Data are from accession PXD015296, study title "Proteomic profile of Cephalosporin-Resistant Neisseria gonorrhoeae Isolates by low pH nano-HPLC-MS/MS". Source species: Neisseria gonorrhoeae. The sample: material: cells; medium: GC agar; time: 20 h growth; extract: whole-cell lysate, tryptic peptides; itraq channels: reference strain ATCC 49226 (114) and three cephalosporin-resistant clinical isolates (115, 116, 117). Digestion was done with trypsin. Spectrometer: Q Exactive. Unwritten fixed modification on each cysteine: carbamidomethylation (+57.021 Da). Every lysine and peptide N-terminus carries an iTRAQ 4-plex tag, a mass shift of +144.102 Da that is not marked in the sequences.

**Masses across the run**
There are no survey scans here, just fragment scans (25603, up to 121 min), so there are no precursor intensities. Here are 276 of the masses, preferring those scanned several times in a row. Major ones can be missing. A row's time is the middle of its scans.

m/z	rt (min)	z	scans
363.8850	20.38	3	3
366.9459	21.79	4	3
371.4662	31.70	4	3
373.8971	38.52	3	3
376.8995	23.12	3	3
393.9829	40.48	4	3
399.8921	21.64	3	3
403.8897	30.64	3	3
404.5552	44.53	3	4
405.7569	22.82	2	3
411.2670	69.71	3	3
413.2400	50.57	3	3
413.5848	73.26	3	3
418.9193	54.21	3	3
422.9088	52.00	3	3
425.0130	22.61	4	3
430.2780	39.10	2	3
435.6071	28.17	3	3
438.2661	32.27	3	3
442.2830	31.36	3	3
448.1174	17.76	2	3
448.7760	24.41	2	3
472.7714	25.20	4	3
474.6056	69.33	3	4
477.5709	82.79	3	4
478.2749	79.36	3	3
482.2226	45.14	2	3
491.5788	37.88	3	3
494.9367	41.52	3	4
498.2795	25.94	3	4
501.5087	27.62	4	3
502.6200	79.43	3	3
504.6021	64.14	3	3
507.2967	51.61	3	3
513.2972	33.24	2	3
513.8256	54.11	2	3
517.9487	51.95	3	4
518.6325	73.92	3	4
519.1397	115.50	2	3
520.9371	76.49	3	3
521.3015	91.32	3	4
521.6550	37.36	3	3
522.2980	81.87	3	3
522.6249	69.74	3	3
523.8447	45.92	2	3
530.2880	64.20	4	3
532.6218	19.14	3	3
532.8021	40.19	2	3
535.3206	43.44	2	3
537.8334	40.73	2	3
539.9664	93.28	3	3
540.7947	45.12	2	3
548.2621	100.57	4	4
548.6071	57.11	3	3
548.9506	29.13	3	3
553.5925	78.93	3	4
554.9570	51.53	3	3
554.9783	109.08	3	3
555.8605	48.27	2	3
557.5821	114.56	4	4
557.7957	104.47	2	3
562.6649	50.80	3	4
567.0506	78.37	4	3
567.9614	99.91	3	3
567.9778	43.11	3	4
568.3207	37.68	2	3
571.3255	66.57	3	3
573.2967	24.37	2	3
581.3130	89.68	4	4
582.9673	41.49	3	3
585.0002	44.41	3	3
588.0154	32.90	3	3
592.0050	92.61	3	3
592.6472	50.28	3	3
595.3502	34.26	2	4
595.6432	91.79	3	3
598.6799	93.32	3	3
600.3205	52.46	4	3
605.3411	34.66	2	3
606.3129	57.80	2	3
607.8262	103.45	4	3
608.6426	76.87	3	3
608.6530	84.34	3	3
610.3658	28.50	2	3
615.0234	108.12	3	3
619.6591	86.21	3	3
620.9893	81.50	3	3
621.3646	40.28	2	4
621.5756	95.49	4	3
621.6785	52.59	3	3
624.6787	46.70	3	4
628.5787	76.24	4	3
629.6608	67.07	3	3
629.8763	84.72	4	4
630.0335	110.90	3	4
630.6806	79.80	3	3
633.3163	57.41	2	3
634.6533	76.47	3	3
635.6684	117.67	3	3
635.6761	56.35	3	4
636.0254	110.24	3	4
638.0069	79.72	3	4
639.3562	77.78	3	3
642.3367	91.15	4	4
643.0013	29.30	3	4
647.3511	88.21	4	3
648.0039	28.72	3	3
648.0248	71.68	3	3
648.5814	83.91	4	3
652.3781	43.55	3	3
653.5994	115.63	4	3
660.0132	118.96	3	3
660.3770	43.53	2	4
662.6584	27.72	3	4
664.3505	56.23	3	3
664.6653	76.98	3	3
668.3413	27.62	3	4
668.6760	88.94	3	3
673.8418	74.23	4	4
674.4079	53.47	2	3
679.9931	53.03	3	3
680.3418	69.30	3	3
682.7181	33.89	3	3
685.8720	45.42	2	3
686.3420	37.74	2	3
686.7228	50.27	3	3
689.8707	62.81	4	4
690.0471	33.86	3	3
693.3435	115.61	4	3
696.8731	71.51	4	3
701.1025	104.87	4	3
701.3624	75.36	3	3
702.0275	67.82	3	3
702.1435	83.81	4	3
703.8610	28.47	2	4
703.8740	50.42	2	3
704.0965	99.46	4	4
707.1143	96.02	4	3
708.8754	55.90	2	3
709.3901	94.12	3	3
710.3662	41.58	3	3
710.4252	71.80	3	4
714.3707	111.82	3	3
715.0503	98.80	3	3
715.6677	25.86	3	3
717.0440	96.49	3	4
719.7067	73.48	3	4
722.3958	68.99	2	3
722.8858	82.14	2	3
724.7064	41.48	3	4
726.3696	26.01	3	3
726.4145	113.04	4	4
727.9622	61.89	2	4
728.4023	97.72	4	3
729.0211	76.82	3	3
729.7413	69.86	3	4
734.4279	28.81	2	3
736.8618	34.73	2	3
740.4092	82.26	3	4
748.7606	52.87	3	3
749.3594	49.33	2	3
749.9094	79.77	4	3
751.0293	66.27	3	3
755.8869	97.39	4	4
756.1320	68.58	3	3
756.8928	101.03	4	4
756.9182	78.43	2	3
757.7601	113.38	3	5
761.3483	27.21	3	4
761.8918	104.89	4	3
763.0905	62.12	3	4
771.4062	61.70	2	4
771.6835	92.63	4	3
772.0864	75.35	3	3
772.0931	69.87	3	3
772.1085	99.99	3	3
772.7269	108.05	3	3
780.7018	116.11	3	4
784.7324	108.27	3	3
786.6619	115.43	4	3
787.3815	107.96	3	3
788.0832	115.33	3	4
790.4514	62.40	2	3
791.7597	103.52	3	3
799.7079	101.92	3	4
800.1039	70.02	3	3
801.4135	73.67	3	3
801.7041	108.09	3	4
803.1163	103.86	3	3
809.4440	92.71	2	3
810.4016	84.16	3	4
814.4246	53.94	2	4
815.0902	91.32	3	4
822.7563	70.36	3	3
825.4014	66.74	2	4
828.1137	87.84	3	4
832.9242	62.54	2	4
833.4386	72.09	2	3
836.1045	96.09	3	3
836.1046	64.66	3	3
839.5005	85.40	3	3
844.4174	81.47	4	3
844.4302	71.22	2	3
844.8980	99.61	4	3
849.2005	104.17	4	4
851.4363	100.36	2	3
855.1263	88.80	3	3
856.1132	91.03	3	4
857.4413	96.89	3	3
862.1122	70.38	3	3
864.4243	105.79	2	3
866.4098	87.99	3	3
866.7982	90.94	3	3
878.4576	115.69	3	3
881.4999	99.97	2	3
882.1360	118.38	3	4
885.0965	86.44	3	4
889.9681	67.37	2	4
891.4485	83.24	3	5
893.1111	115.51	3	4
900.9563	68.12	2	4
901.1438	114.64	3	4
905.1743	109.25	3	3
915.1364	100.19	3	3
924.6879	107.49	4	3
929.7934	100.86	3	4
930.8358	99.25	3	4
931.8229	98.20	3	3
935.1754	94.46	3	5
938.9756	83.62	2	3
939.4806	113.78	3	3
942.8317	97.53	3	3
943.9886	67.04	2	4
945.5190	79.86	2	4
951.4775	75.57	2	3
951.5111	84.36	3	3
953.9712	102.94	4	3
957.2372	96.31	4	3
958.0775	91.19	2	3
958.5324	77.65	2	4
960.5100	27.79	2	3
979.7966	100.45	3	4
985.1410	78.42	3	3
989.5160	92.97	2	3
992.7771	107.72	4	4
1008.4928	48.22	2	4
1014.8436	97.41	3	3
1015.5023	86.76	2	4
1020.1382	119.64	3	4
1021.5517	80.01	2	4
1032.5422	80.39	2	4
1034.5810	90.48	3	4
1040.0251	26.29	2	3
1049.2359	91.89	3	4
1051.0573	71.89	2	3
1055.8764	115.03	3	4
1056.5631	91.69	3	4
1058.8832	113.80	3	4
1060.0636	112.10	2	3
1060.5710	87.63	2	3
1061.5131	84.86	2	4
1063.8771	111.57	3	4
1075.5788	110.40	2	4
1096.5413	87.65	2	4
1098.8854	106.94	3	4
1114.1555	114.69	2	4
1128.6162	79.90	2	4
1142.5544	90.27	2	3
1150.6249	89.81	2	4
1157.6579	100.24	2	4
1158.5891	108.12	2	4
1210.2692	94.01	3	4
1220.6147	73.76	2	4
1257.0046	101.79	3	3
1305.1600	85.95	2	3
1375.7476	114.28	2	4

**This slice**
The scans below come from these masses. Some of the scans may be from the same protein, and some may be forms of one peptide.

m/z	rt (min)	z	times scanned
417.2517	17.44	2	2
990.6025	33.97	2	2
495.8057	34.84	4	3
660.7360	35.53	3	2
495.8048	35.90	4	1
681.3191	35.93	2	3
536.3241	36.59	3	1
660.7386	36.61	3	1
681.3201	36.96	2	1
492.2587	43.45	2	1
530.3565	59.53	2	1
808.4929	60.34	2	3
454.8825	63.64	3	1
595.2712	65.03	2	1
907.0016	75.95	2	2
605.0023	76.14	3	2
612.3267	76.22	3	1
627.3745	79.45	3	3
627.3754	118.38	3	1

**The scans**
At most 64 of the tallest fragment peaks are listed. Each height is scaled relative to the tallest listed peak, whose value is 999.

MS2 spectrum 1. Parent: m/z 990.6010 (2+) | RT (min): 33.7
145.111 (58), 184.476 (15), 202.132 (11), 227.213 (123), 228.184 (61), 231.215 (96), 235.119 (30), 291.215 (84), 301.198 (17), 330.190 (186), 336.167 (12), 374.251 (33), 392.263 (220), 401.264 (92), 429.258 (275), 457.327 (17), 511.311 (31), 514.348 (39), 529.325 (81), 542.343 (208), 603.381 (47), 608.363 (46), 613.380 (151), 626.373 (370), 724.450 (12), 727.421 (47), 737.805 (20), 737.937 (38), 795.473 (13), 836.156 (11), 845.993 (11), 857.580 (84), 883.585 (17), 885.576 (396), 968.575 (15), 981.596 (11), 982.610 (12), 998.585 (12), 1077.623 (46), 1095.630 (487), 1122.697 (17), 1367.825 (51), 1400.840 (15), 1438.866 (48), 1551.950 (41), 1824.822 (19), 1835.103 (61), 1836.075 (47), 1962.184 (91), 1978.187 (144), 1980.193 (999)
Peak identities: y1+ (291.22), y2+ (392.26), y3+ (529.33), y4+ (626.37), y5+ (727.42), y8+ (998.59), y9+ (1095.63), y10+ (1367.83), y11+ (1438.87), y12+ (1551.95), b1+ (202.13), b2+ (330.19), b3+ (429.26), b4+ (542.34), b5+ (613.38), b6+ (885.58), y2-H2O+ (374.25), y3-H2O+ (511.31), y4-H2O+ (608.36), y9-H2O+ (1077.62), b9-H2O+ (1122.70), a3+ (401.26), a4+ (514.35), a6+ (857.58), precursor-H2O++ (981.60), precursor+ (1980.19), int PH (235.12), int TPH (336.17), int LAK (457.33), intact tag (145.11)
First choice: GQVLAKPGTITPHTK
How sure: 99%
From: Elongation factor Tu (tuf1, Q5F5Q8)

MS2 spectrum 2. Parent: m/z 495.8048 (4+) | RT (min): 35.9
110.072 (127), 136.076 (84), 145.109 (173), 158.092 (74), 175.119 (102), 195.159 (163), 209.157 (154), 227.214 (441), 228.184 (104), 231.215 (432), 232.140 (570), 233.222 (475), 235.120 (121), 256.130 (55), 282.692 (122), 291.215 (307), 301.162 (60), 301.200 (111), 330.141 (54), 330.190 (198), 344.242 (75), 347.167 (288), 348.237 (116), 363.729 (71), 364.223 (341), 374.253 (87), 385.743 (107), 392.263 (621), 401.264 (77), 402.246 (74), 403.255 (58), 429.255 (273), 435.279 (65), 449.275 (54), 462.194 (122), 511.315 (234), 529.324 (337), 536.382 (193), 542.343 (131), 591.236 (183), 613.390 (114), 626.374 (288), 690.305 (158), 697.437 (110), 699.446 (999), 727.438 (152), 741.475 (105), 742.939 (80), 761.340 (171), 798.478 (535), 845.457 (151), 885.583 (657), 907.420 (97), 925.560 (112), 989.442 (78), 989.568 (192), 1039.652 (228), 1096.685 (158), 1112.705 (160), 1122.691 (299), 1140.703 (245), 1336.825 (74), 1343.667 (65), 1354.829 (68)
Same neutral mass as scan 1, in a different charge state, but 2 min later. Shared peaks include that scan's b2+, b3+, b4+, b6+, y1+, y2+, y3+ and y4+.
Peak identities: y1+ (291.22), y2+ (392.26), y3+ (529.32), y4+ (626.37), b2+ (330.19), b3+ (429.26), b4+ (542.34), b6+ (885.58), b8+ (1039.65), b9+ (1140.70), b11+ (1354.83), y2-H2O+ (374.25), y3-H2O+ (511.32), b9-H2O+ (1122.69), b11-H2O+ (1336.83), a3+ (401.26), a9+ (1112.71), int PGT (256.13), immonium H (110.07), intact tag (145.11)
First choice: GQVLAKPGTITPHTK
How sure: 99%
From: Elongation factor Tu (tuf1, Q5F5Q8)

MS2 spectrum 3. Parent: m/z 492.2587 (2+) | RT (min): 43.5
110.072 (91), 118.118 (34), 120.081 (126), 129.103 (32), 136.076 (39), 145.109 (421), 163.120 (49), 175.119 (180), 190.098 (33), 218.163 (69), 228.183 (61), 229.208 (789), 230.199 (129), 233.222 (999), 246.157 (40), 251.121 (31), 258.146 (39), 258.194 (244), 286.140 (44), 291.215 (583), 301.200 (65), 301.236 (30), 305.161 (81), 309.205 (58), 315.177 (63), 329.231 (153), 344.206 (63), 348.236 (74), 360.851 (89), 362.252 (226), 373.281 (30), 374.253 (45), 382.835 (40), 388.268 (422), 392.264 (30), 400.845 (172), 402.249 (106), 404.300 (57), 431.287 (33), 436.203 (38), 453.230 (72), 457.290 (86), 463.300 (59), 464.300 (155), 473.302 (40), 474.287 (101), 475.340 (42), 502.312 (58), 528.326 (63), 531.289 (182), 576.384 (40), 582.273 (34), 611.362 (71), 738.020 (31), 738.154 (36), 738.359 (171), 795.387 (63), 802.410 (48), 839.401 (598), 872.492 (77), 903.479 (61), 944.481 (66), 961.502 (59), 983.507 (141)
Peak identities: no ion series assigned
First choice: unidentified

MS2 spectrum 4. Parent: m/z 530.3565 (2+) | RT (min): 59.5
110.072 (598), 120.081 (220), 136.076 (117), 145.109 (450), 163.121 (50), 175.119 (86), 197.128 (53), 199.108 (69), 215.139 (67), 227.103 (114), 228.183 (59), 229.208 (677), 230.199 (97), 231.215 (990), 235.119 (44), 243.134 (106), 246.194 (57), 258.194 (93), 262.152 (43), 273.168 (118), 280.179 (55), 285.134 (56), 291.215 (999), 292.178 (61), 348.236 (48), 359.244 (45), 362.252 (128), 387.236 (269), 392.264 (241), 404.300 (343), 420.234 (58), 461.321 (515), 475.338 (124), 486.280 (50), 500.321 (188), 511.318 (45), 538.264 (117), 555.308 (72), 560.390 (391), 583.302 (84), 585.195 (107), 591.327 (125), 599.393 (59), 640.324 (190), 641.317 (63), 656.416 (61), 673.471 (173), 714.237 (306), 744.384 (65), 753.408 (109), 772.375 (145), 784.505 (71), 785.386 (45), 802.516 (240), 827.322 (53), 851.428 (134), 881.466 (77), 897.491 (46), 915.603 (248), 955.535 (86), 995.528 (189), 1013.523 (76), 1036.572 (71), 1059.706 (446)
Peak identities: y1+ (291.22), y2+ (404.30), y3+ (461.32), y4+ (560.39), y5+ (673.47), y6+ (802.52), b1+ (258.19), b2+ (387.24), b3+ (500.32), b4+ (599.39), b5+ (656.42), y6-H2O+ (784.51), a1+ (230.20), a2+ (359.24), precursor+ (1059.71), intact tag (145.11)
First choice: IEIVGLK
How sure: 99%
From: Elongation factor Tu (tuf1, Q5F5Q8) (or a close relative)

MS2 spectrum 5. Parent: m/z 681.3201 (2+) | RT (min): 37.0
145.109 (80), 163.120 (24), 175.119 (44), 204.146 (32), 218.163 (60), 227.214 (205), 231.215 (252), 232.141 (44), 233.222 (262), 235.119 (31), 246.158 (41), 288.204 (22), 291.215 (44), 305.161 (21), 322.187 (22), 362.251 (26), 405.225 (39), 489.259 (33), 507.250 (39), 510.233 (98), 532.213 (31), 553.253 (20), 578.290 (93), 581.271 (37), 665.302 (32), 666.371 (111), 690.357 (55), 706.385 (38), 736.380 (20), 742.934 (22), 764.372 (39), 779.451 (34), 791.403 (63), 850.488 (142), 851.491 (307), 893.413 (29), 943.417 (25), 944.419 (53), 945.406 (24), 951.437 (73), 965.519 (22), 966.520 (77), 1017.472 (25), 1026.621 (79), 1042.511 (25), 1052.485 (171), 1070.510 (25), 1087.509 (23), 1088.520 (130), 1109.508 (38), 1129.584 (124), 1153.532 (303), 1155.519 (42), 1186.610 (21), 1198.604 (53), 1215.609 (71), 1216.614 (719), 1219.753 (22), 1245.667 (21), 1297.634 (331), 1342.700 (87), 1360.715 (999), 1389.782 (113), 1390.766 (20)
Peak identities: y1+ (175.12), y2+ (322.19), b1+ (246.16), b5+ (665.30), b6+ (764.37), b7+ (893.41), y2-NH3+ (305.16), y3-CH4SO+ (405.23), y6-CH4SO+ (690.36), y7-CH4SO+ (791.40), y8-CH4SO+ (951.44), y9-CH4SO+ (1052.49), a1+ (218.16), a6+ (736.38), intact tag (145.11)
First choice: TTCTGVEM(ox)FR
How sure: 90%
From: Elongation factor Tu (tuf1, Q5F5Q8) (or a close relative)

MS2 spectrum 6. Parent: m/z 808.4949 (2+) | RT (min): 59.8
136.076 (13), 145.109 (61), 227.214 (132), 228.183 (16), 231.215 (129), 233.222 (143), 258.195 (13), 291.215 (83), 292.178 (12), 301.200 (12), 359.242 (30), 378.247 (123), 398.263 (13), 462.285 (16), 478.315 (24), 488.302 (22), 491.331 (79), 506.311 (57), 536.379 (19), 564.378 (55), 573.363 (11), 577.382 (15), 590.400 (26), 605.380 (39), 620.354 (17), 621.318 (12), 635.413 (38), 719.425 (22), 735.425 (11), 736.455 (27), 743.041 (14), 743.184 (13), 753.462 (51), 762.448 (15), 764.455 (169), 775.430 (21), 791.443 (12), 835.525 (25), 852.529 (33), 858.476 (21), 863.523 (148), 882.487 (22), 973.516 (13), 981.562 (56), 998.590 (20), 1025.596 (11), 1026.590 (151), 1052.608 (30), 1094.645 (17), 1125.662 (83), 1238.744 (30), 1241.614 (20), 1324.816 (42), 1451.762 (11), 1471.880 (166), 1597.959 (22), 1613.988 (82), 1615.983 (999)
Peak identities: y1+ (291.22), y2+ (378.25), y3+ (491.33), y4+ (590.40), y5+ (753.46), y6+ (852.53), y7+ (981.56), y8+ (1052.61), y9+ (1324.82), b1+ (292.18), b2+ (564.38), b3+ (635.41), b4+ (764.46), b5+ (863.52), b6+ (1026.59), b7+ (1125.66), b8+ (1238.74), a2+ (536.38), a4+ (736.46), a5+ (835.53), a6+ (998.59), precursor+ (1615.98), immonium Y (136.08), intact tag (145.11)
First choice: FKAEVYVLSK
How sure: 99%
From: Elongation factor Tu (tuf1, Q5F5Q8) (or a close relative)

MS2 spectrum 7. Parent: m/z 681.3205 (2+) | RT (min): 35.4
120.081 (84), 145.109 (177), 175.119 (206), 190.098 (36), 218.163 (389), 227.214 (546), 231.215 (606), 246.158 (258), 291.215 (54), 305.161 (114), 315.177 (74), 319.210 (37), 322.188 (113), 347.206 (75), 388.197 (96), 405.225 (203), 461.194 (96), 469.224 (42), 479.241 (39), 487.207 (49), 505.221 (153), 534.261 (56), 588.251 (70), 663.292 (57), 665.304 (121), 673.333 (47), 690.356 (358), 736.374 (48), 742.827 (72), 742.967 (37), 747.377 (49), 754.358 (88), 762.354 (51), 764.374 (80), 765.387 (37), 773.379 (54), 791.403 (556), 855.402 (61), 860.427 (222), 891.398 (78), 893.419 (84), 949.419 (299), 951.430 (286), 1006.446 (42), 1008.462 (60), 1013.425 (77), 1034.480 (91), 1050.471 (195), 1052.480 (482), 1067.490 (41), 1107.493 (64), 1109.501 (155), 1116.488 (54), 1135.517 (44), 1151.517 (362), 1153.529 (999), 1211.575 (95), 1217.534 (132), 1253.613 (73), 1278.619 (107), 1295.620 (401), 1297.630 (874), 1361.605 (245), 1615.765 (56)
The same precursor as scan 5, but 2 min earlier. The peaks in common include that scan's b1+, b5+, b6+, b7+, y1+ and y2+.
Peak identities: y1+ (175.12), y2+ (322.19), y3+ (469.22), y6+ (754.36), y7+ (855.40), y9+ (1116.49), b1+ (246.16), b2+ (347.21), b5+ (665.30), b6+ (764.37), b7+ (893.42), y2-NH3+ (305.16), y3-CH4SO+ (405.23), y6-CH4SO+ (690.36), y7-CH4SO+ (791.40), y9-CH4SO+ (1052.48), a1+ (218.16), a2+ (319.21), a3+ (479.24), a6+ (736.37), immonium F (120.08), intact tag (145.11)
First choice: TTCTGVEM(ox)FR
How sure: 99%
From: Elongation factor Tu (tuf1, Q5F5Q8) (or a close relative)

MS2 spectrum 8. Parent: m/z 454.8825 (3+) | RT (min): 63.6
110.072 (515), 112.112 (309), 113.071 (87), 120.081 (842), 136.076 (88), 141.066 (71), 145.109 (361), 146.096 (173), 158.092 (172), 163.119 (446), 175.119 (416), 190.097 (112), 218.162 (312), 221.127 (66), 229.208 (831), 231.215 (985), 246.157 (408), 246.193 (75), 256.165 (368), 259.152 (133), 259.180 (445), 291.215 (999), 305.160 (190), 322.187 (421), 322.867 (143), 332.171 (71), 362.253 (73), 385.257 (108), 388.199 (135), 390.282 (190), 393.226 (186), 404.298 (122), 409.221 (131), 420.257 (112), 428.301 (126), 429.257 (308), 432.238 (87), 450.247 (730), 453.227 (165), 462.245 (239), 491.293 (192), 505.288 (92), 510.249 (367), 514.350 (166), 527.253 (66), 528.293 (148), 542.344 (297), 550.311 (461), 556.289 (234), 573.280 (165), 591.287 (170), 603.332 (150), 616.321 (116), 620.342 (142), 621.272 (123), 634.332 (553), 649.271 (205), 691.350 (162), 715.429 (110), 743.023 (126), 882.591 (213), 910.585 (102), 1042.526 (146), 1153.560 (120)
Peak identities: y1+ (175.12), y2+ (322.19), b1+ (246.16), y1-NH3+ (158.09), y2-NH3+ (305.16), a1+ (218.16), immonium F (120.08), intact tag (145.11)
First choice: TTCTGVEM(ox)FR isolated at M+1
How sure: 35%
From: Elongation factor Tu (tuf1, Q5F5Q8) (or a close relative), if the peptide is right

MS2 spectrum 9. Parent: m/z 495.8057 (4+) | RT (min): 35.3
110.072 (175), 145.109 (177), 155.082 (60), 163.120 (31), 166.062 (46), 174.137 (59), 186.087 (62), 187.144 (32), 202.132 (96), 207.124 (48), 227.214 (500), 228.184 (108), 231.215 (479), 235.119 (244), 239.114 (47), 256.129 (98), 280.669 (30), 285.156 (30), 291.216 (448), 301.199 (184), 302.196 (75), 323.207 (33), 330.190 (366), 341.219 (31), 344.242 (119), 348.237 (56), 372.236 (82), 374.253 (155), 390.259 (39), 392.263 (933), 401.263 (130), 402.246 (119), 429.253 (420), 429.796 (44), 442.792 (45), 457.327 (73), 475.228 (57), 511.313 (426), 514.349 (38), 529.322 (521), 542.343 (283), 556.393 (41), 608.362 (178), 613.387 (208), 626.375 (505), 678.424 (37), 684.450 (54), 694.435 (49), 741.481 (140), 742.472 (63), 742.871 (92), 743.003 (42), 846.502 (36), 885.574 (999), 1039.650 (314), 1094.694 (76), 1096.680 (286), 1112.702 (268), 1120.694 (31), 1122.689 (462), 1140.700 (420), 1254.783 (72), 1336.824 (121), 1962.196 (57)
Same precursor as scan 2. The peaks in common include that scan's b4+, b6+, b8+, b9+, y1+, y2+, y3+ and y4+.
Peak identities: y1+ (291.22), y2+ (392.26), y3+ (529.32), y4+ (626.38), b1+ (202.13), b2+ (330.19), b4+ (542.34), b6+ (885.57), b8+ (1039.65), b9+ (1140.70), y2-H2O+ (374.25), y3-H2O+ (511.31), y4-H2O+ (608.36), b9-H2O+ (1122.69), b11-H2O+ (1336.82), a1+ (174.14), a2+ (302.20), a3+ (401.26), a4+ (514.35), a9+ (1112.70), int PG (155.08), int PH-CO (207.12), int PH (235.12), int HT (239.11), int PGT (256.13), int QVL (341.22), int AK (344.24), int LAK (457.33), int VLAK (556.39), immonium H (110.07), intact tag (145.11)
First choice: GQVLAKPGTITPHTK
How sure: 99%
From: Elongation factor Tu (tuf1, Q5F5Q8)

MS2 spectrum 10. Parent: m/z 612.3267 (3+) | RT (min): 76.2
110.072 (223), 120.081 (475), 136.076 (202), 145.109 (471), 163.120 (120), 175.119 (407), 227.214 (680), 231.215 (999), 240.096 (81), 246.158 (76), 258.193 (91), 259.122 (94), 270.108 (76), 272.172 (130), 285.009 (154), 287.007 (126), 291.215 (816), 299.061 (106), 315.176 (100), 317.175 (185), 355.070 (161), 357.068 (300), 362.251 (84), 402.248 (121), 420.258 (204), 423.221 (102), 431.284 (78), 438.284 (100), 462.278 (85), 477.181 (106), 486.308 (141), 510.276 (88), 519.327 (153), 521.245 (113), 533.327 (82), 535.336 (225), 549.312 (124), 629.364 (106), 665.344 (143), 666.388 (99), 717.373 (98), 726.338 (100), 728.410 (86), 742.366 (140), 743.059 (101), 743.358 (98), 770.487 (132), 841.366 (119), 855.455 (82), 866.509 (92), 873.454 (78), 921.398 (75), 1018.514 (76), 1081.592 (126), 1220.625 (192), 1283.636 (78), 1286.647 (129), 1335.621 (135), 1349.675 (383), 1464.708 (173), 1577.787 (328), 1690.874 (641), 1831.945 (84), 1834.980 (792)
Peak identities: y1+ (175.12), y7+ (770.49), y12+ (1220.63), y13+ (1349.68), y14+ (1464.71), y15+ (1577.79), b1+ (258.19), b3+ (486.31), b12+ (1335.62), precursor+ (1834.98), intact tag (145.11)
First choice: LLDEGQAGDNVGVLLR with a sodium ion in place of a proton (+21.982 Da) (unlocalised)
How sure: 30%
From: Elongation factor Tu (tuf1, Q5F5Q8) (or a close relative), if the peptide is right

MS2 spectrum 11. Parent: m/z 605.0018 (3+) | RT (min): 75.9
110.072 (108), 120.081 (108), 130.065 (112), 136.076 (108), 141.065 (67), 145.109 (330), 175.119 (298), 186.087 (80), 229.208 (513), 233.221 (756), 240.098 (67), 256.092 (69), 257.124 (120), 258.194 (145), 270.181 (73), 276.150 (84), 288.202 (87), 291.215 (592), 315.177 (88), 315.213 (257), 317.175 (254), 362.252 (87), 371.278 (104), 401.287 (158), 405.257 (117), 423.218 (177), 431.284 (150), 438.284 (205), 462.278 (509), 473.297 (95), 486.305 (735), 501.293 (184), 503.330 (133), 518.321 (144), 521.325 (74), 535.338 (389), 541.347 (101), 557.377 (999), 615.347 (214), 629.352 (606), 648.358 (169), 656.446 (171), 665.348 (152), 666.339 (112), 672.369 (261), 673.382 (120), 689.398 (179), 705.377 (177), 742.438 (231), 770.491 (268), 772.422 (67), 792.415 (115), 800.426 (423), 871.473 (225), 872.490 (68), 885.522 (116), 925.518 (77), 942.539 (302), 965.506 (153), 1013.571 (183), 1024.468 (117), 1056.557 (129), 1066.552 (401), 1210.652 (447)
Peak identities: y1+ (175.12), y2+ (288.20), y3+ (401.29), y5+ (557.38), y6+ (656.45), y7+ (770.49), y8+ (885.52), y9+ (942.54), y10+ (1013.57), b1+ (258.19), b2+ (371.28), b3+ (486.31), b4+ (615.35), b5+ (672.37), b6+ (800.43), b7+ (871.47), y9-NH3+ (925.52), int GQA (257.12), int GVL (270.18), intact tag (145.11)
First choice: LLDEGQAGDNVGVLLR
How sure: 99%
From: Elongation factor Tu (tuf1, Q5F5Q8) (or a close relative)
Further peaks fit a co-eluting peptide: AVWQLEQGASVAGANSGWGNK [z=4] - y1+ (291.22), b2+ (315.21), y2+ (405.26), y3+ (462.28), b3+ (501.29), b4+ (629.35), y4+ (648.36), y5+ (705.38), b5+ (742.44), y6+ (792.42), b8+ (1056.56)

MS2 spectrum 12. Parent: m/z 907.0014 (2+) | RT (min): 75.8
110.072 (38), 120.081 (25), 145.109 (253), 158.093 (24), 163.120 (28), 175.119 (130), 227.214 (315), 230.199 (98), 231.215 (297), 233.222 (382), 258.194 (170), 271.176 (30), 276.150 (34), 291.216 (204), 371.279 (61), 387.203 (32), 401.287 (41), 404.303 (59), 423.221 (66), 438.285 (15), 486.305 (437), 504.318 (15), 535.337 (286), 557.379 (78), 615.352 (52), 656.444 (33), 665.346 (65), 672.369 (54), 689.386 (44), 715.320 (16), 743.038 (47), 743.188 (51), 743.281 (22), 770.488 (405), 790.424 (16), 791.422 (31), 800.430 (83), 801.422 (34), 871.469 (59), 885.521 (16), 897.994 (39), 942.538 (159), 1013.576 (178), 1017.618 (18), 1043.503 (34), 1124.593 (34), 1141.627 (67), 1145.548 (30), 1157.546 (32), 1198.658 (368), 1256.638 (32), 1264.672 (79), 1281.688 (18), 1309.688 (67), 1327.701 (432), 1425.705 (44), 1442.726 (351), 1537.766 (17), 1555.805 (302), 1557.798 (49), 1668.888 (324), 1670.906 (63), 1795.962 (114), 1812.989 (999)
Same neutral mass as scan 11, at another charge and at about the same time. Recurring here: that scan's y1+, y3+, y5+, y6+, y7+, y8+, y9+ and y10+.
Peak identities: y1+ (175.12), y3+ (401.29), y5+ (557.38), y6+ (656.44), y7+ (770.49), y8+ (885.52), y9+ (942.54), y10+ (1013.58), y11+ (1141.63), y12+ (1198.66), y13+ (1327.70), y14+ (1442.73), y15+ (1555.81), b1+ (258.19), b2+ (371.28), b3+ (486.31), b4+ (615.35), b5+ (672.37), b6+ (800.43), b7+ (871.47), b9+ (1043.50), b10+ (1157.55), b11+ (1256.64), y1-NH3+ (158.09), y2-NH3+ (271.18), y11-NH3+ (1124.59), y13-H2O+ (1309.69), y14-NH3+ (1425.71), a1+ (230.20), precursor-H2O++ (897.99), precursor+ (1812.99), intact tag (145.11)
First choice: LLDEGQAGDNVGVLLR
How sure: 99%
From: Elongation factor Tu (tuf1, Q5F5Q8) (or a close relative)

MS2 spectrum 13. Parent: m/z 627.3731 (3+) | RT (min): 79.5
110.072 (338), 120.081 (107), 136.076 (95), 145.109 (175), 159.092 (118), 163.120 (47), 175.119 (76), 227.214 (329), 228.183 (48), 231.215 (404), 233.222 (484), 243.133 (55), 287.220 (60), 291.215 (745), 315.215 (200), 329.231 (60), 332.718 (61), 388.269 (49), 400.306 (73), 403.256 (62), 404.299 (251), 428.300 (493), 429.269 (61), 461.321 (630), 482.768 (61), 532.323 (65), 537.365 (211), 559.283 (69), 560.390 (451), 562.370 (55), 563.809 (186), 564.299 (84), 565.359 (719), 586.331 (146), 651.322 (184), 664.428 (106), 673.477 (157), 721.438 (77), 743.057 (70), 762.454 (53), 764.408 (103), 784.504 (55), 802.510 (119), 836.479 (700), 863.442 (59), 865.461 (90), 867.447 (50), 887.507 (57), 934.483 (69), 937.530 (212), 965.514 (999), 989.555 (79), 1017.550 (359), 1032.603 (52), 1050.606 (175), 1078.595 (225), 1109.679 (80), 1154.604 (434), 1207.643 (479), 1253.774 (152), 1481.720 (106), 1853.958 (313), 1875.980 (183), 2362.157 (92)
Compared with scan 4, this peptide measures about 820.40 Da heavier. Shared peaks include that scan's y1+, y2+, y3+, y4+, y5+ and y6+. Shifted by that mass: that scan's b1+ to 1078.60 (b9+ here), b2+ to 1207.64 (b10+ here).
Peak identities: y1+ (291.22), y2+ (404.30), y3+ (461.32), y4+ (560.39), y5+ (673.48), y6+ (802.51), b2+ (315.22), b3+ (428.30), b4+ (565.36), b5+ (664.43), b5++ (332.72), b7+ (836.48), b8+ (965.51), b9+ (1078.60), b10+ (1207.64), y6-H2O+ (784.50), a2+ (287.22), a3+ (400.31), a4+ (537.37), a8+ (937.53), a9+ (1050.61), int EI (243.13), immonium H (110.07), intact tag (145.11)
First choice: GIIHVGDEIEIVGLK
How sure: 99%
From: Elongation factor Tu (tuf1, Q5F5Q8) (or a close relative)

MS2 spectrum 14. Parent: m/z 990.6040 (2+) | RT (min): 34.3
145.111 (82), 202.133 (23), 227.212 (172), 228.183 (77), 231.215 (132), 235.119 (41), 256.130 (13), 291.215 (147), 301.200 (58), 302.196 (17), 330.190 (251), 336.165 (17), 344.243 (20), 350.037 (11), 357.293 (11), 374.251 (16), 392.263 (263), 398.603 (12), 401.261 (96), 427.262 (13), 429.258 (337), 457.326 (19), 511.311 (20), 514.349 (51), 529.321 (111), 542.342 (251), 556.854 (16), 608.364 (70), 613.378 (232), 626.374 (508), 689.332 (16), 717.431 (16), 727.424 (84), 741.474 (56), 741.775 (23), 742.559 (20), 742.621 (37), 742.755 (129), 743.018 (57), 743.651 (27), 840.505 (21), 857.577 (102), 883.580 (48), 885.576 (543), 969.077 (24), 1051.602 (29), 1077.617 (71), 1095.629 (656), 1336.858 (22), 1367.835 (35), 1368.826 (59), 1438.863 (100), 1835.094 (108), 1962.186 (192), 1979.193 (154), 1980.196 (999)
The same neutral mass as scan 9, at another charge. The peaks in common include that scan's b1+, b2+, b4+, b6+, y1+, y2+, y3+ and y4+.
Peak identities: y1+ (291.22), y2+ (392.26), y3+ (529.32), y4+ (626.37), y5+ (727.42), y6+ (840.51), y9+ (1095.63), y10+ (1367.84), y11+ (1438.86), b1+ (202.13), b2+ (330.19), b3+ (429.26), b4+ (542.34), b5+ (613.38), b6+ (885.58), y2-H2O+ (374.25), y3-H2O+ (511.31), y4-H2O+ (608.36), y9-H2O+ (1077.62), a2+ (302.20), a3+ (401.26), a4+ (514.35), a6+ (857.58), precursor+ (1980.20), int PH (235.12), int PGT (256.13), int TPH (336.17), int AK (344.24), int LAK (457.33), intact tag (145.11)
First choice: GQVLAKPGTITPHTK
How sure: 99%
From: Elongation factor Tu (tuf1, Q5F5Q8)

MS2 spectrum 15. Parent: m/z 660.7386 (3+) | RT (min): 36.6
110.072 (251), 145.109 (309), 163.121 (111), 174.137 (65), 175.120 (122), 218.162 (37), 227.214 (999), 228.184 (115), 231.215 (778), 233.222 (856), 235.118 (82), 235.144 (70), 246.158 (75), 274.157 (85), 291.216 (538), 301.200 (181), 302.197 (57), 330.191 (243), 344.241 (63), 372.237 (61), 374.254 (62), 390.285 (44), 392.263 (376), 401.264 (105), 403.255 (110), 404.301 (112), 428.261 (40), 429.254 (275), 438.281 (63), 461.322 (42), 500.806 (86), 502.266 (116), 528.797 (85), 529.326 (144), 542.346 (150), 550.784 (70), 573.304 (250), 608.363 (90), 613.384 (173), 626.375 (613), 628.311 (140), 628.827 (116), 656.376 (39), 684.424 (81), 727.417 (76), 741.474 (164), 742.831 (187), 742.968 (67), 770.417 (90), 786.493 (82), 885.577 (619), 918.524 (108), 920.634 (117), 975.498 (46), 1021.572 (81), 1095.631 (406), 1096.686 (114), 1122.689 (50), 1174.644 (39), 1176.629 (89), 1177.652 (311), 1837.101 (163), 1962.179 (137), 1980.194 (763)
The same neutral mass as scan 9, at another charge. Recurring here: scan 9's b2+, b4+, b6+, y1+, y2+, y3+ and y4+.
Peak identities: y1+ (291.22), y2+ (392.26), y3+ (529.33), y4+ (626.38), y5+ (727.42), y9+ (1095.63), y10++ (684.42), b2+ (330.19), b3+ (429.25), b4+ (542.35), b5+ (613.38), b6+ (885.58), y2-H2O+ (374.25), y4-H2O+ (608.36), b9-H2O+ (1122.69), a1+ (174.14), a2+ (302.20), a3+ (401.26), precursor+ (1980.19), immonium H (110.07), intact tag (145.11)
First choice: GQVLAKPGTITPHTK
How sure: 99%
From: Elongation factor Tu (tuf1, Q5F5Q8)

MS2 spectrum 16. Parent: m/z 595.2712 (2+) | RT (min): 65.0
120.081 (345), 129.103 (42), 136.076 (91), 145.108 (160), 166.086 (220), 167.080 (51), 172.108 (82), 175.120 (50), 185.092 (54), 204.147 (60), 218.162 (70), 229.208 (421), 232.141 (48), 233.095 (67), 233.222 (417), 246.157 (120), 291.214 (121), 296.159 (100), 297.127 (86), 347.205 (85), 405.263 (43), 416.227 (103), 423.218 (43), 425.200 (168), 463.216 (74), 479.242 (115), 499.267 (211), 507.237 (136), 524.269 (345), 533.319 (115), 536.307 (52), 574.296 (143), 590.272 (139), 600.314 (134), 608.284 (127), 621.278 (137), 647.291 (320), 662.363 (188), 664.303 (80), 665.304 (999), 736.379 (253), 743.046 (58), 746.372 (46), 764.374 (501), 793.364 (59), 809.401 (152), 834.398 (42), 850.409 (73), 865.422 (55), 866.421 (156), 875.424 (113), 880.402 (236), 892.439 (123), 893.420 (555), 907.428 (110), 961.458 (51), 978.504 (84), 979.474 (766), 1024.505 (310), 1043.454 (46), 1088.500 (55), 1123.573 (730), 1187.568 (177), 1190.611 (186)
Compared with scan 5, the neutral mass is about 172.10 Da lighter. Recurring here: that scan's b1+, b5+, b6+ and b7+.
Peak identities: y1+ (166.09), y2+ (297.13), b1+ (246.16), b2+ (347.21), b3+ (507.24), b4+ (608.28), b5+ (665.30), b6+ (764.37), b7+ (893.42), b4-H2O+ (590.27), b5-H2O+ (647.29), a1+ (218.16), a3+ (479.24), a6+ (736.38), a7+ (865.42), immonium F (120.08), intact tag (145.11)
First choice: TTCTGVEMF
How sure: 99%
From: Elongation factor Tu (tuf1, Q5F5Q8) (or a close relative)

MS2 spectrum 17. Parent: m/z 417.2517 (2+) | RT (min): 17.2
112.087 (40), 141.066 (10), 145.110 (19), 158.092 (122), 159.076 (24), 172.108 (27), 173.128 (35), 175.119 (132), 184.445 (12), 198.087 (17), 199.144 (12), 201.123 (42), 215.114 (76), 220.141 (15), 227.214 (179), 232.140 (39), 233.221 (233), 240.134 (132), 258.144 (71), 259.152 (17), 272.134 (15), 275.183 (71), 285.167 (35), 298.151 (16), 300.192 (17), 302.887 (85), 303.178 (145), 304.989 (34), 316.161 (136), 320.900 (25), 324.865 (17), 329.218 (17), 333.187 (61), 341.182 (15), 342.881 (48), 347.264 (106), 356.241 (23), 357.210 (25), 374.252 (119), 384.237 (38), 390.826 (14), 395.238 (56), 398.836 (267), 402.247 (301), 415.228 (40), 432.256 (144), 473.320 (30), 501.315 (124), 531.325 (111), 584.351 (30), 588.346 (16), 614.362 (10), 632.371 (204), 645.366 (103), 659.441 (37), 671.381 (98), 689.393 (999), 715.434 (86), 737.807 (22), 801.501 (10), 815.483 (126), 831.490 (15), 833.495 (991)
Peak identities: y1+ (175.12), y2+ (232.14), y3+ (333.19), y4+ (432.26), y5+ (531.33), y6+ (632.37), b2+ (303.18), b3+ (402.25), b4+ (501.32), y1-NH3+ (158.09), y2-NH3+ (215.11), y3-NH3+ (316.16), y4-NH3+ (415.23), y6-H2O+ (614.36), b2-H2O+ (285.17), b3-H2O+ (384.24), b5-H2O+ (584.35), a2+ (275.18), a3+ (374.25), a4+ (473.32), precursor+ (833.50), int VTG-H2O (240.13), int VTG (258.14), int TVV (300.19), int VVTG (357.21), immonium R-NH3 (112.09), intact tag (145.11)
First choice: GTVVTGR
How sure: 99%
From: Elongation factor Tu (tuf1, Q5F5Q8) (or a close relative)

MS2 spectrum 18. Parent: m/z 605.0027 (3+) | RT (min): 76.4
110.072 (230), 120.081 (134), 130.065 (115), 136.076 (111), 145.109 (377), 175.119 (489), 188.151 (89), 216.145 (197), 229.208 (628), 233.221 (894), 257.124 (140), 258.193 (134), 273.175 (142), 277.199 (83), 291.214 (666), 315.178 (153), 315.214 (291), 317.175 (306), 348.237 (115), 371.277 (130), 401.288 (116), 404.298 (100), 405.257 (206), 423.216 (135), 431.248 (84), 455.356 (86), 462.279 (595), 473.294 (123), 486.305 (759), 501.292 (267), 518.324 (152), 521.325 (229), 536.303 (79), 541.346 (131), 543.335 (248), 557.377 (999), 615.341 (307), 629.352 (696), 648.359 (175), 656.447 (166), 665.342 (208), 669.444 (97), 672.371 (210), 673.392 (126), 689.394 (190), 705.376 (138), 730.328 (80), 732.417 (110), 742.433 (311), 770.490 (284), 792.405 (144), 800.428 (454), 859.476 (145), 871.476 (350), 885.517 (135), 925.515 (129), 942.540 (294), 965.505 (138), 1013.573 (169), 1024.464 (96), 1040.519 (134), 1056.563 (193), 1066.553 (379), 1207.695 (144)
The same neutral mass as scan 12, in a different charge state. The peaks in common include scan 12's y1+, y3+, y5+, y6+, y7+, y8+, y9+ and y10+.
Peak identities: y1+ (175.12), y3+ (401.29), y5+ (557.38), y6+ (656.45), y7+ (770.49), y8+ (885.52), y9+ (942.54), y10+ (1013.57), b1+ (258.19), b2+ (371.28), b3+ (486.31), b4+ (615.34), b5+ (672.37), b6+ (800.43), b7+ (871.48), y9-NH3+ (925.52), int GQA (257.12), intact tag (145.11)
First choice: LLDEGQAGDNVGVLLR
How sure: 99%
From: Elongation factor Tu (tuf1, Q5F5Q8) (or a close relative)
Further peaks fit a co-eluting peptide: AVWQLEQGASVAGANSGWGNK [z=4] - y1+ (291.21), b2+ (315.21), y2+ (405.26), y3+ (462.28), b3+ (501.29), b4+ (629.35), y4+ (648.36), b5+ (742.43), b8+ (1056.56)

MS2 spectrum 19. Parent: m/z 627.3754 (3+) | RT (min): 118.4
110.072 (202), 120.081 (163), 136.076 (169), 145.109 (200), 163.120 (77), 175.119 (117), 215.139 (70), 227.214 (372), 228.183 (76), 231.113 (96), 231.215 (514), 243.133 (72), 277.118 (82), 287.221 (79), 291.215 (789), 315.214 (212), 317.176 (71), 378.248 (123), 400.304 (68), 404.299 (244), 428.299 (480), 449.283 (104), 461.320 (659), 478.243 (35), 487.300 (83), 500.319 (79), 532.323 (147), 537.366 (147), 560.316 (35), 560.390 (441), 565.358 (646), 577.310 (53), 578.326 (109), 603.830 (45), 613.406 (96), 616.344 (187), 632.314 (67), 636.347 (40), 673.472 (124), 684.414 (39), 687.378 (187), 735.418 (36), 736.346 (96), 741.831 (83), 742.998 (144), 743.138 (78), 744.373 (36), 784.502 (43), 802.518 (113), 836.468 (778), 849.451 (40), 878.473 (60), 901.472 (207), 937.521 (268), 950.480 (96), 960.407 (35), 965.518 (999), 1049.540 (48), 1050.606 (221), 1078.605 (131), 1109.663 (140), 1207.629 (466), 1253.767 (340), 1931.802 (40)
The same precursor as scan 13, but 39 min later. Shared peaks include scan 13's b9+, b10+, y1+, y2+, y3+, y4+, y5+ and y6+.
Peak identities: y1+ (291.22), y2+ (404.30), y3+ (461.32), y4+ (560.39), y5+ (673.47), y6+ (802.52), b2+ (315.21), b3+ (428.30), b4+ (565.36), b7+ (836.47), b8+ (965.52), b9+ (1078.61), b10+ (1207.63), y6-H2O+ (784.50), a2+ (287.22), a3+ (400.30), a4+ (537.37), a8+ (937.52), a9+ (1050.61), int EI-CO (215.14), int EI (243.13), immonium H (110.07), intact tag (145.11)
First choice: GIIHVGDEIEIVGLK
How sure: 99%
From: Elongation factor Tu (tuf1, Q5F5Q8) (or a close relative)

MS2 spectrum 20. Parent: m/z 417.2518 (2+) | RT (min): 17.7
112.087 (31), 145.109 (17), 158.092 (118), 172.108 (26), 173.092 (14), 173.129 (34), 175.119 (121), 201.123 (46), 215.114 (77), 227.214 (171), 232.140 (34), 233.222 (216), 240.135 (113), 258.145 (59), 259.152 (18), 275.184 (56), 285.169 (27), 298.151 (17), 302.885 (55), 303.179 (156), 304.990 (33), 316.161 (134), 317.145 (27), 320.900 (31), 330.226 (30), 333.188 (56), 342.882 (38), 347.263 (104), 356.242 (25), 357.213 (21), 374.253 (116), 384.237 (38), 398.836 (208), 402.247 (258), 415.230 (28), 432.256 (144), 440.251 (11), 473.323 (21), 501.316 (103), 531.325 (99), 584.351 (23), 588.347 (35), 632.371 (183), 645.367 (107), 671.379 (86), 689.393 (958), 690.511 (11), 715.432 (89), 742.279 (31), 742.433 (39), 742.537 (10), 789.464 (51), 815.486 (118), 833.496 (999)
Same precursor as scan 17. Shared peaks include that scan's b3+, b4+, y1+, y2+, y3+, y4+, y5+ and y6+.
Peak identities: y1+ (175.12), y2+ (232.14), y3+ (333.19), y4+ (432.26), y5+ (531.33), y6+ (632.37), b2+ (303.18), b3+ (402.25), b4+ (501.32), y1-NH3+ (158.09), y2-NH3+ (215.11), y3-NH3+ (316.16), y4-NH3+ (415.23), b2-H2O+ (285.17), b3-H2O+ (384.24), b5-H2O+ (584.35), a2+ (275.18), a3+ (374.25), a4+ (473.32), precursor+ (833.50), int VTG-H2O (240.14), int VTG (258.15), int VVTG (357.21), immonium R-NH3 (112.09), intact tag (145.11)
First choice: GTVVTGR
How sure: 99%
From: Elongation factor Tu (tuf1, Q5F5Q8) (or a close relative)

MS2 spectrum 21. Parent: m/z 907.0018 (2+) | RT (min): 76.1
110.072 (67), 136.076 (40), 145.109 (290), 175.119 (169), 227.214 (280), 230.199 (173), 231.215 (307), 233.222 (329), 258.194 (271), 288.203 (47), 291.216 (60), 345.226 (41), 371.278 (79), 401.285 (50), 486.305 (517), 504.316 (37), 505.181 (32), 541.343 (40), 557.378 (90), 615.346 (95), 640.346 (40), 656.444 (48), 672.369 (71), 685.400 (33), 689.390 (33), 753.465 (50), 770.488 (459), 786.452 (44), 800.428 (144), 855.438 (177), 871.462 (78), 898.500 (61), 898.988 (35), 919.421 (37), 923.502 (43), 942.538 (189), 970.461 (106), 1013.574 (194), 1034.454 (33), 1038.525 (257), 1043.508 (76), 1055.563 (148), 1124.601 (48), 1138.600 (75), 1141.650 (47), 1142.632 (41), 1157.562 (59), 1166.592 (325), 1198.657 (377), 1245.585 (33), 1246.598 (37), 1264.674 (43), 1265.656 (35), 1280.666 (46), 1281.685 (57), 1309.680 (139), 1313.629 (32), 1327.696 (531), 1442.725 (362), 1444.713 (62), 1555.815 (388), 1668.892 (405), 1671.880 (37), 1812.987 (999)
The same precursor as scan 12 and at about the same time. Recurring here: scan 12's y6+, y7+, y9+, y10+, y12+, y13+, y14+ and y15+.
Peak identities: y1+ (175.12), y2+ (288.20), y3+ (401.29), y5+ (557.38), y6+ (656.44), y7+ (770.49), y9+ (942.54), y10+ (1013.57), y12+ (1198.66), y13+ (1327.70), y14+ (1442.73), y15+ (1555.82), b1+ (258.19), b2+ (371.28), b3+ (486.31), b4+ (615.35), b5+ (672.37), b6+ (800.43), b7+ (871.46), b9+ (1043.51), b10+ (1157.56), y7-NH3+ (753.47), y11-NH3+ (1124.60), y13-H2O+ (1309.68), a1+ (230.20), precursor+ (1812.99), intact tag (145.11)
First choice: LLDEGQAGDNVGVLLR
How sure: 99%
From: Elongation factor Tu (tuf1, Q5F5Q8) (or a close relative)

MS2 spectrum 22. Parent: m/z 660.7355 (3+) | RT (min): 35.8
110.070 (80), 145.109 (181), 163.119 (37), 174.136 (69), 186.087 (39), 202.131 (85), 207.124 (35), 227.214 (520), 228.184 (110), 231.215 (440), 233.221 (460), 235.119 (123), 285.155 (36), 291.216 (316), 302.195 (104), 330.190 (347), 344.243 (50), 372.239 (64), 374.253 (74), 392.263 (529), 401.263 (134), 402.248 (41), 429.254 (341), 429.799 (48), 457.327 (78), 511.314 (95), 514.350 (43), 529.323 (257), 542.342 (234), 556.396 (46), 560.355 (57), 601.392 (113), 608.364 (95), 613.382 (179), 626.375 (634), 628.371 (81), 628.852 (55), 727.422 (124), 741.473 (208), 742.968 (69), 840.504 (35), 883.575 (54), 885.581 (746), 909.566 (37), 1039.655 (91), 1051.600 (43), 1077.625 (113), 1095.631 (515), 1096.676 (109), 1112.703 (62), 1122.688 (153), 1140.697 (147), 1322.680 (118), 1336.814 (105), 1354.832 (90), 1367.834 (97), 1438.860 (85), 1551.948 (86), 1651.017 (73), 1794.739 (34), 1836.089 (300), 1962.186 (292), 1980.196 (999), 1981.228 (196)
Same neutral mass as scan 1, in a different charge state, but 2 min later. The peaks in common include scan 1's y2+, y3+, y4+, y5+, y9+, y10+, y11+ and y12+.
Peak identities: y1+ (291.22), y2+ (392.26), y3+ (529.32), y4+ (626.38), y5+ (727.42), y6+ (840.50), y9+ (1095.63), y10+ (1367.83), y11+ (1438.86), y12+ (1551.95), y13+ (1651.02), b1+ (202.13), b2+ (330.19), b3+ (429.25), b4+ (542.34), b5+ (613.38), b6+ (885.58), b8+ (1039.66), b9+ (1140.70), b11+ (1354.83), y2-H2O+ (374.25), y3-H2O+ (511.31), y4-H2O+ (608.36), y9-H2O+ (1077.63), b9-H2O+ (1122.69), b11-H2O+ (1336.81), a1+ (174.14), a2+ (302.20), a3+ (401.26), a4+ (514.35), a9+ (1112.70), precursor+ (1980.20), int PH-CO (207.12), int PH (235.12), int AK (344.24), int LAK (457.33), int VLAK (556.40), immonium H (110.07), intact tag (145.11)
First choice: GQVLAKPGTITPHTK
How sure: 99%
From: Elongation factor Tu (tuf1, Q5F5Q8)

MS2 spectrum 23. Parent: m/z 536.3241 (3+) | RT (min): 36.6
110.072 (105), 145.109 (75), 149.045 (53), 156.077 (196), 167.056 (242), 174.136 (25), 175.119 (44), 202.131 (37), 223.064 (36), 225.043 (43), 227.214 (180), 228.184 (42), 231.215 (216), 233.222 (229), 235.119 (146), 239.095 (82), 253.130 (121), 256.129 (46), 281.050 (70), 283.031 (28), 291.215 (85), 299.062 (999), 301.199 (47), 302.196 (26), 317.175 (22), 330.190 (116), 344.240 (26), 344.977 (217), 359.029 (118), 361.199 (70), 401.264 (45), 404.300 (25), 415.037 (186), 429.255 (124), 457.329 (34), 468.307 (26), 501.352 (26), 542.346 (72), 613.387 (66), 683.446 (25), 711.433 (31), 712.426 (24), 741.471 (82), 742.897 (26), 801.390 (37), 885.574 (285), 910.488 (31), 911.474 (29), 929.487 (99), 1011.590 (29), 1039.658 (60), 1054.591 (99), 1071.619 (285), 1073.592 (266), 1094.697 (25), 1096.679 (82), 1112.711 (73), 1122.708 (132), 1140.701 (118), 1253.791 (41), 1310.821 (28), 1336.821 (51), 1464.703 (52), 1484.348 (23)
Compared with scan 22, the neutral mass is about 373.23 Da lighter. Recurring here: scan 22's b1+, b2+, b3+, b4+, b5+, b6+, b8+ and b9+.
Peak identities: y1+ (156.08), y2+ (253.13), b1+ (202.13), b2+ (330.19), b3+ (429.26), b4+ (542.35), b5+ (613.39), b6+ (885.57), b8+ (1039.66), b9+ (1140.70), b10+ (1253.79), y2-H2O+ (235.12), b9-H2O+ (1122.71), b11-H2O+ (1336.82), a1+ (174.14), a2+ (302.20), a3+ (401.26), a9+ (1112.71), int PGT (256.13), int LAK (457.33), immonium H (110.07), intact tag (145.11)
First choice: GQVLAKPGTITPH
How sure: 99%
From: Elongation factor Tu (tuf1, Q5F5Q8)

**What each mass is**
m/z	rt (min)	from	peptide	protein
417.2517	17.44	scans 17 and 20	GTVVTGR	tuf1 (or a close relative)
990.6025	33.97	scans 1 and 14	GQVLAKPGTITPHTK	tuf1
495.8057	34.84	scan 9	GQVLAKPGTITPHTK	tuf1
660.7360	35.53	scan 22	GQVLAKPGTITPHTK	tuf1
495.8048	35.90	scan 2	GQVLAKPGTITPHTK	tuf1
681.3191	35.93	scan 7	TTCTGVEM(ox)FR	tuf1 (or a close relative)
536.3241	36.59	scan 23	GQVLAKPGTITPH	tuf1
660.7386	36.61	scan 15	GQVLAKPGTITPHTK	tuf1
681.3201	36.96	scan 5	TTCTGVEM(ox)FR	tuf1 (or a close relative)
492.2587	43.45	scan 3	unlabelled	-
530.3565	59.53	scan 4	IEIVGLK	tuf1 (or a close relative)
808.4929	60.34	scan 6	FKAEVYVLSK	tuf1 (or a close relative)
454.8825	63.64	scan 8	TTCTGVEM(ox)FR isolated at M+1 (only a guess)	tuf1 (or a close relative), if the peptide is right
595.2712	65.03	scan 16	TTCTGVEMF	tuf1 (or a close relative)
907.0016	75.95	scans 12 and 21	LLDEGQAGDNVGVLLR	tuf1 (or a close relative)
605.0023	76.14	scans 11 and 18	LLDEGQAGDNVGVLLR	tuf1 (or a close relative)
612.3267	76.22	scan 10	LLDEGQAGDNVGVLLR with a sodium ion in place of a proton (+21.982 Da); the site is not settled (only a guess)	tuf1 (or a close relative), if the peptide is right
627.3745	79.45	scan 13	GIIHVGDEIEIVGLK	tuf1 (or a close relative)
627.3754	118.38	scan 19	GIIHVGDEIEIVGLK	tuf1 (or a close relative)

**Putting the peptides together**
- Scans 1, 2, 4, 5, 6, 7, 9, 11, 12, 13, 14, 15, 16, 17, 18, 19, 20, 21, 22 and 23: 9 peptides of Elongation factor Tu (tuf1, Q5F5Q8). These scans cover residues 225-231, 235-249, 254-263, 265-280 and 290-314 of its 394 residues. 7 of the peptides could also come from a close relative. Scans 8 and 10 may belong here too.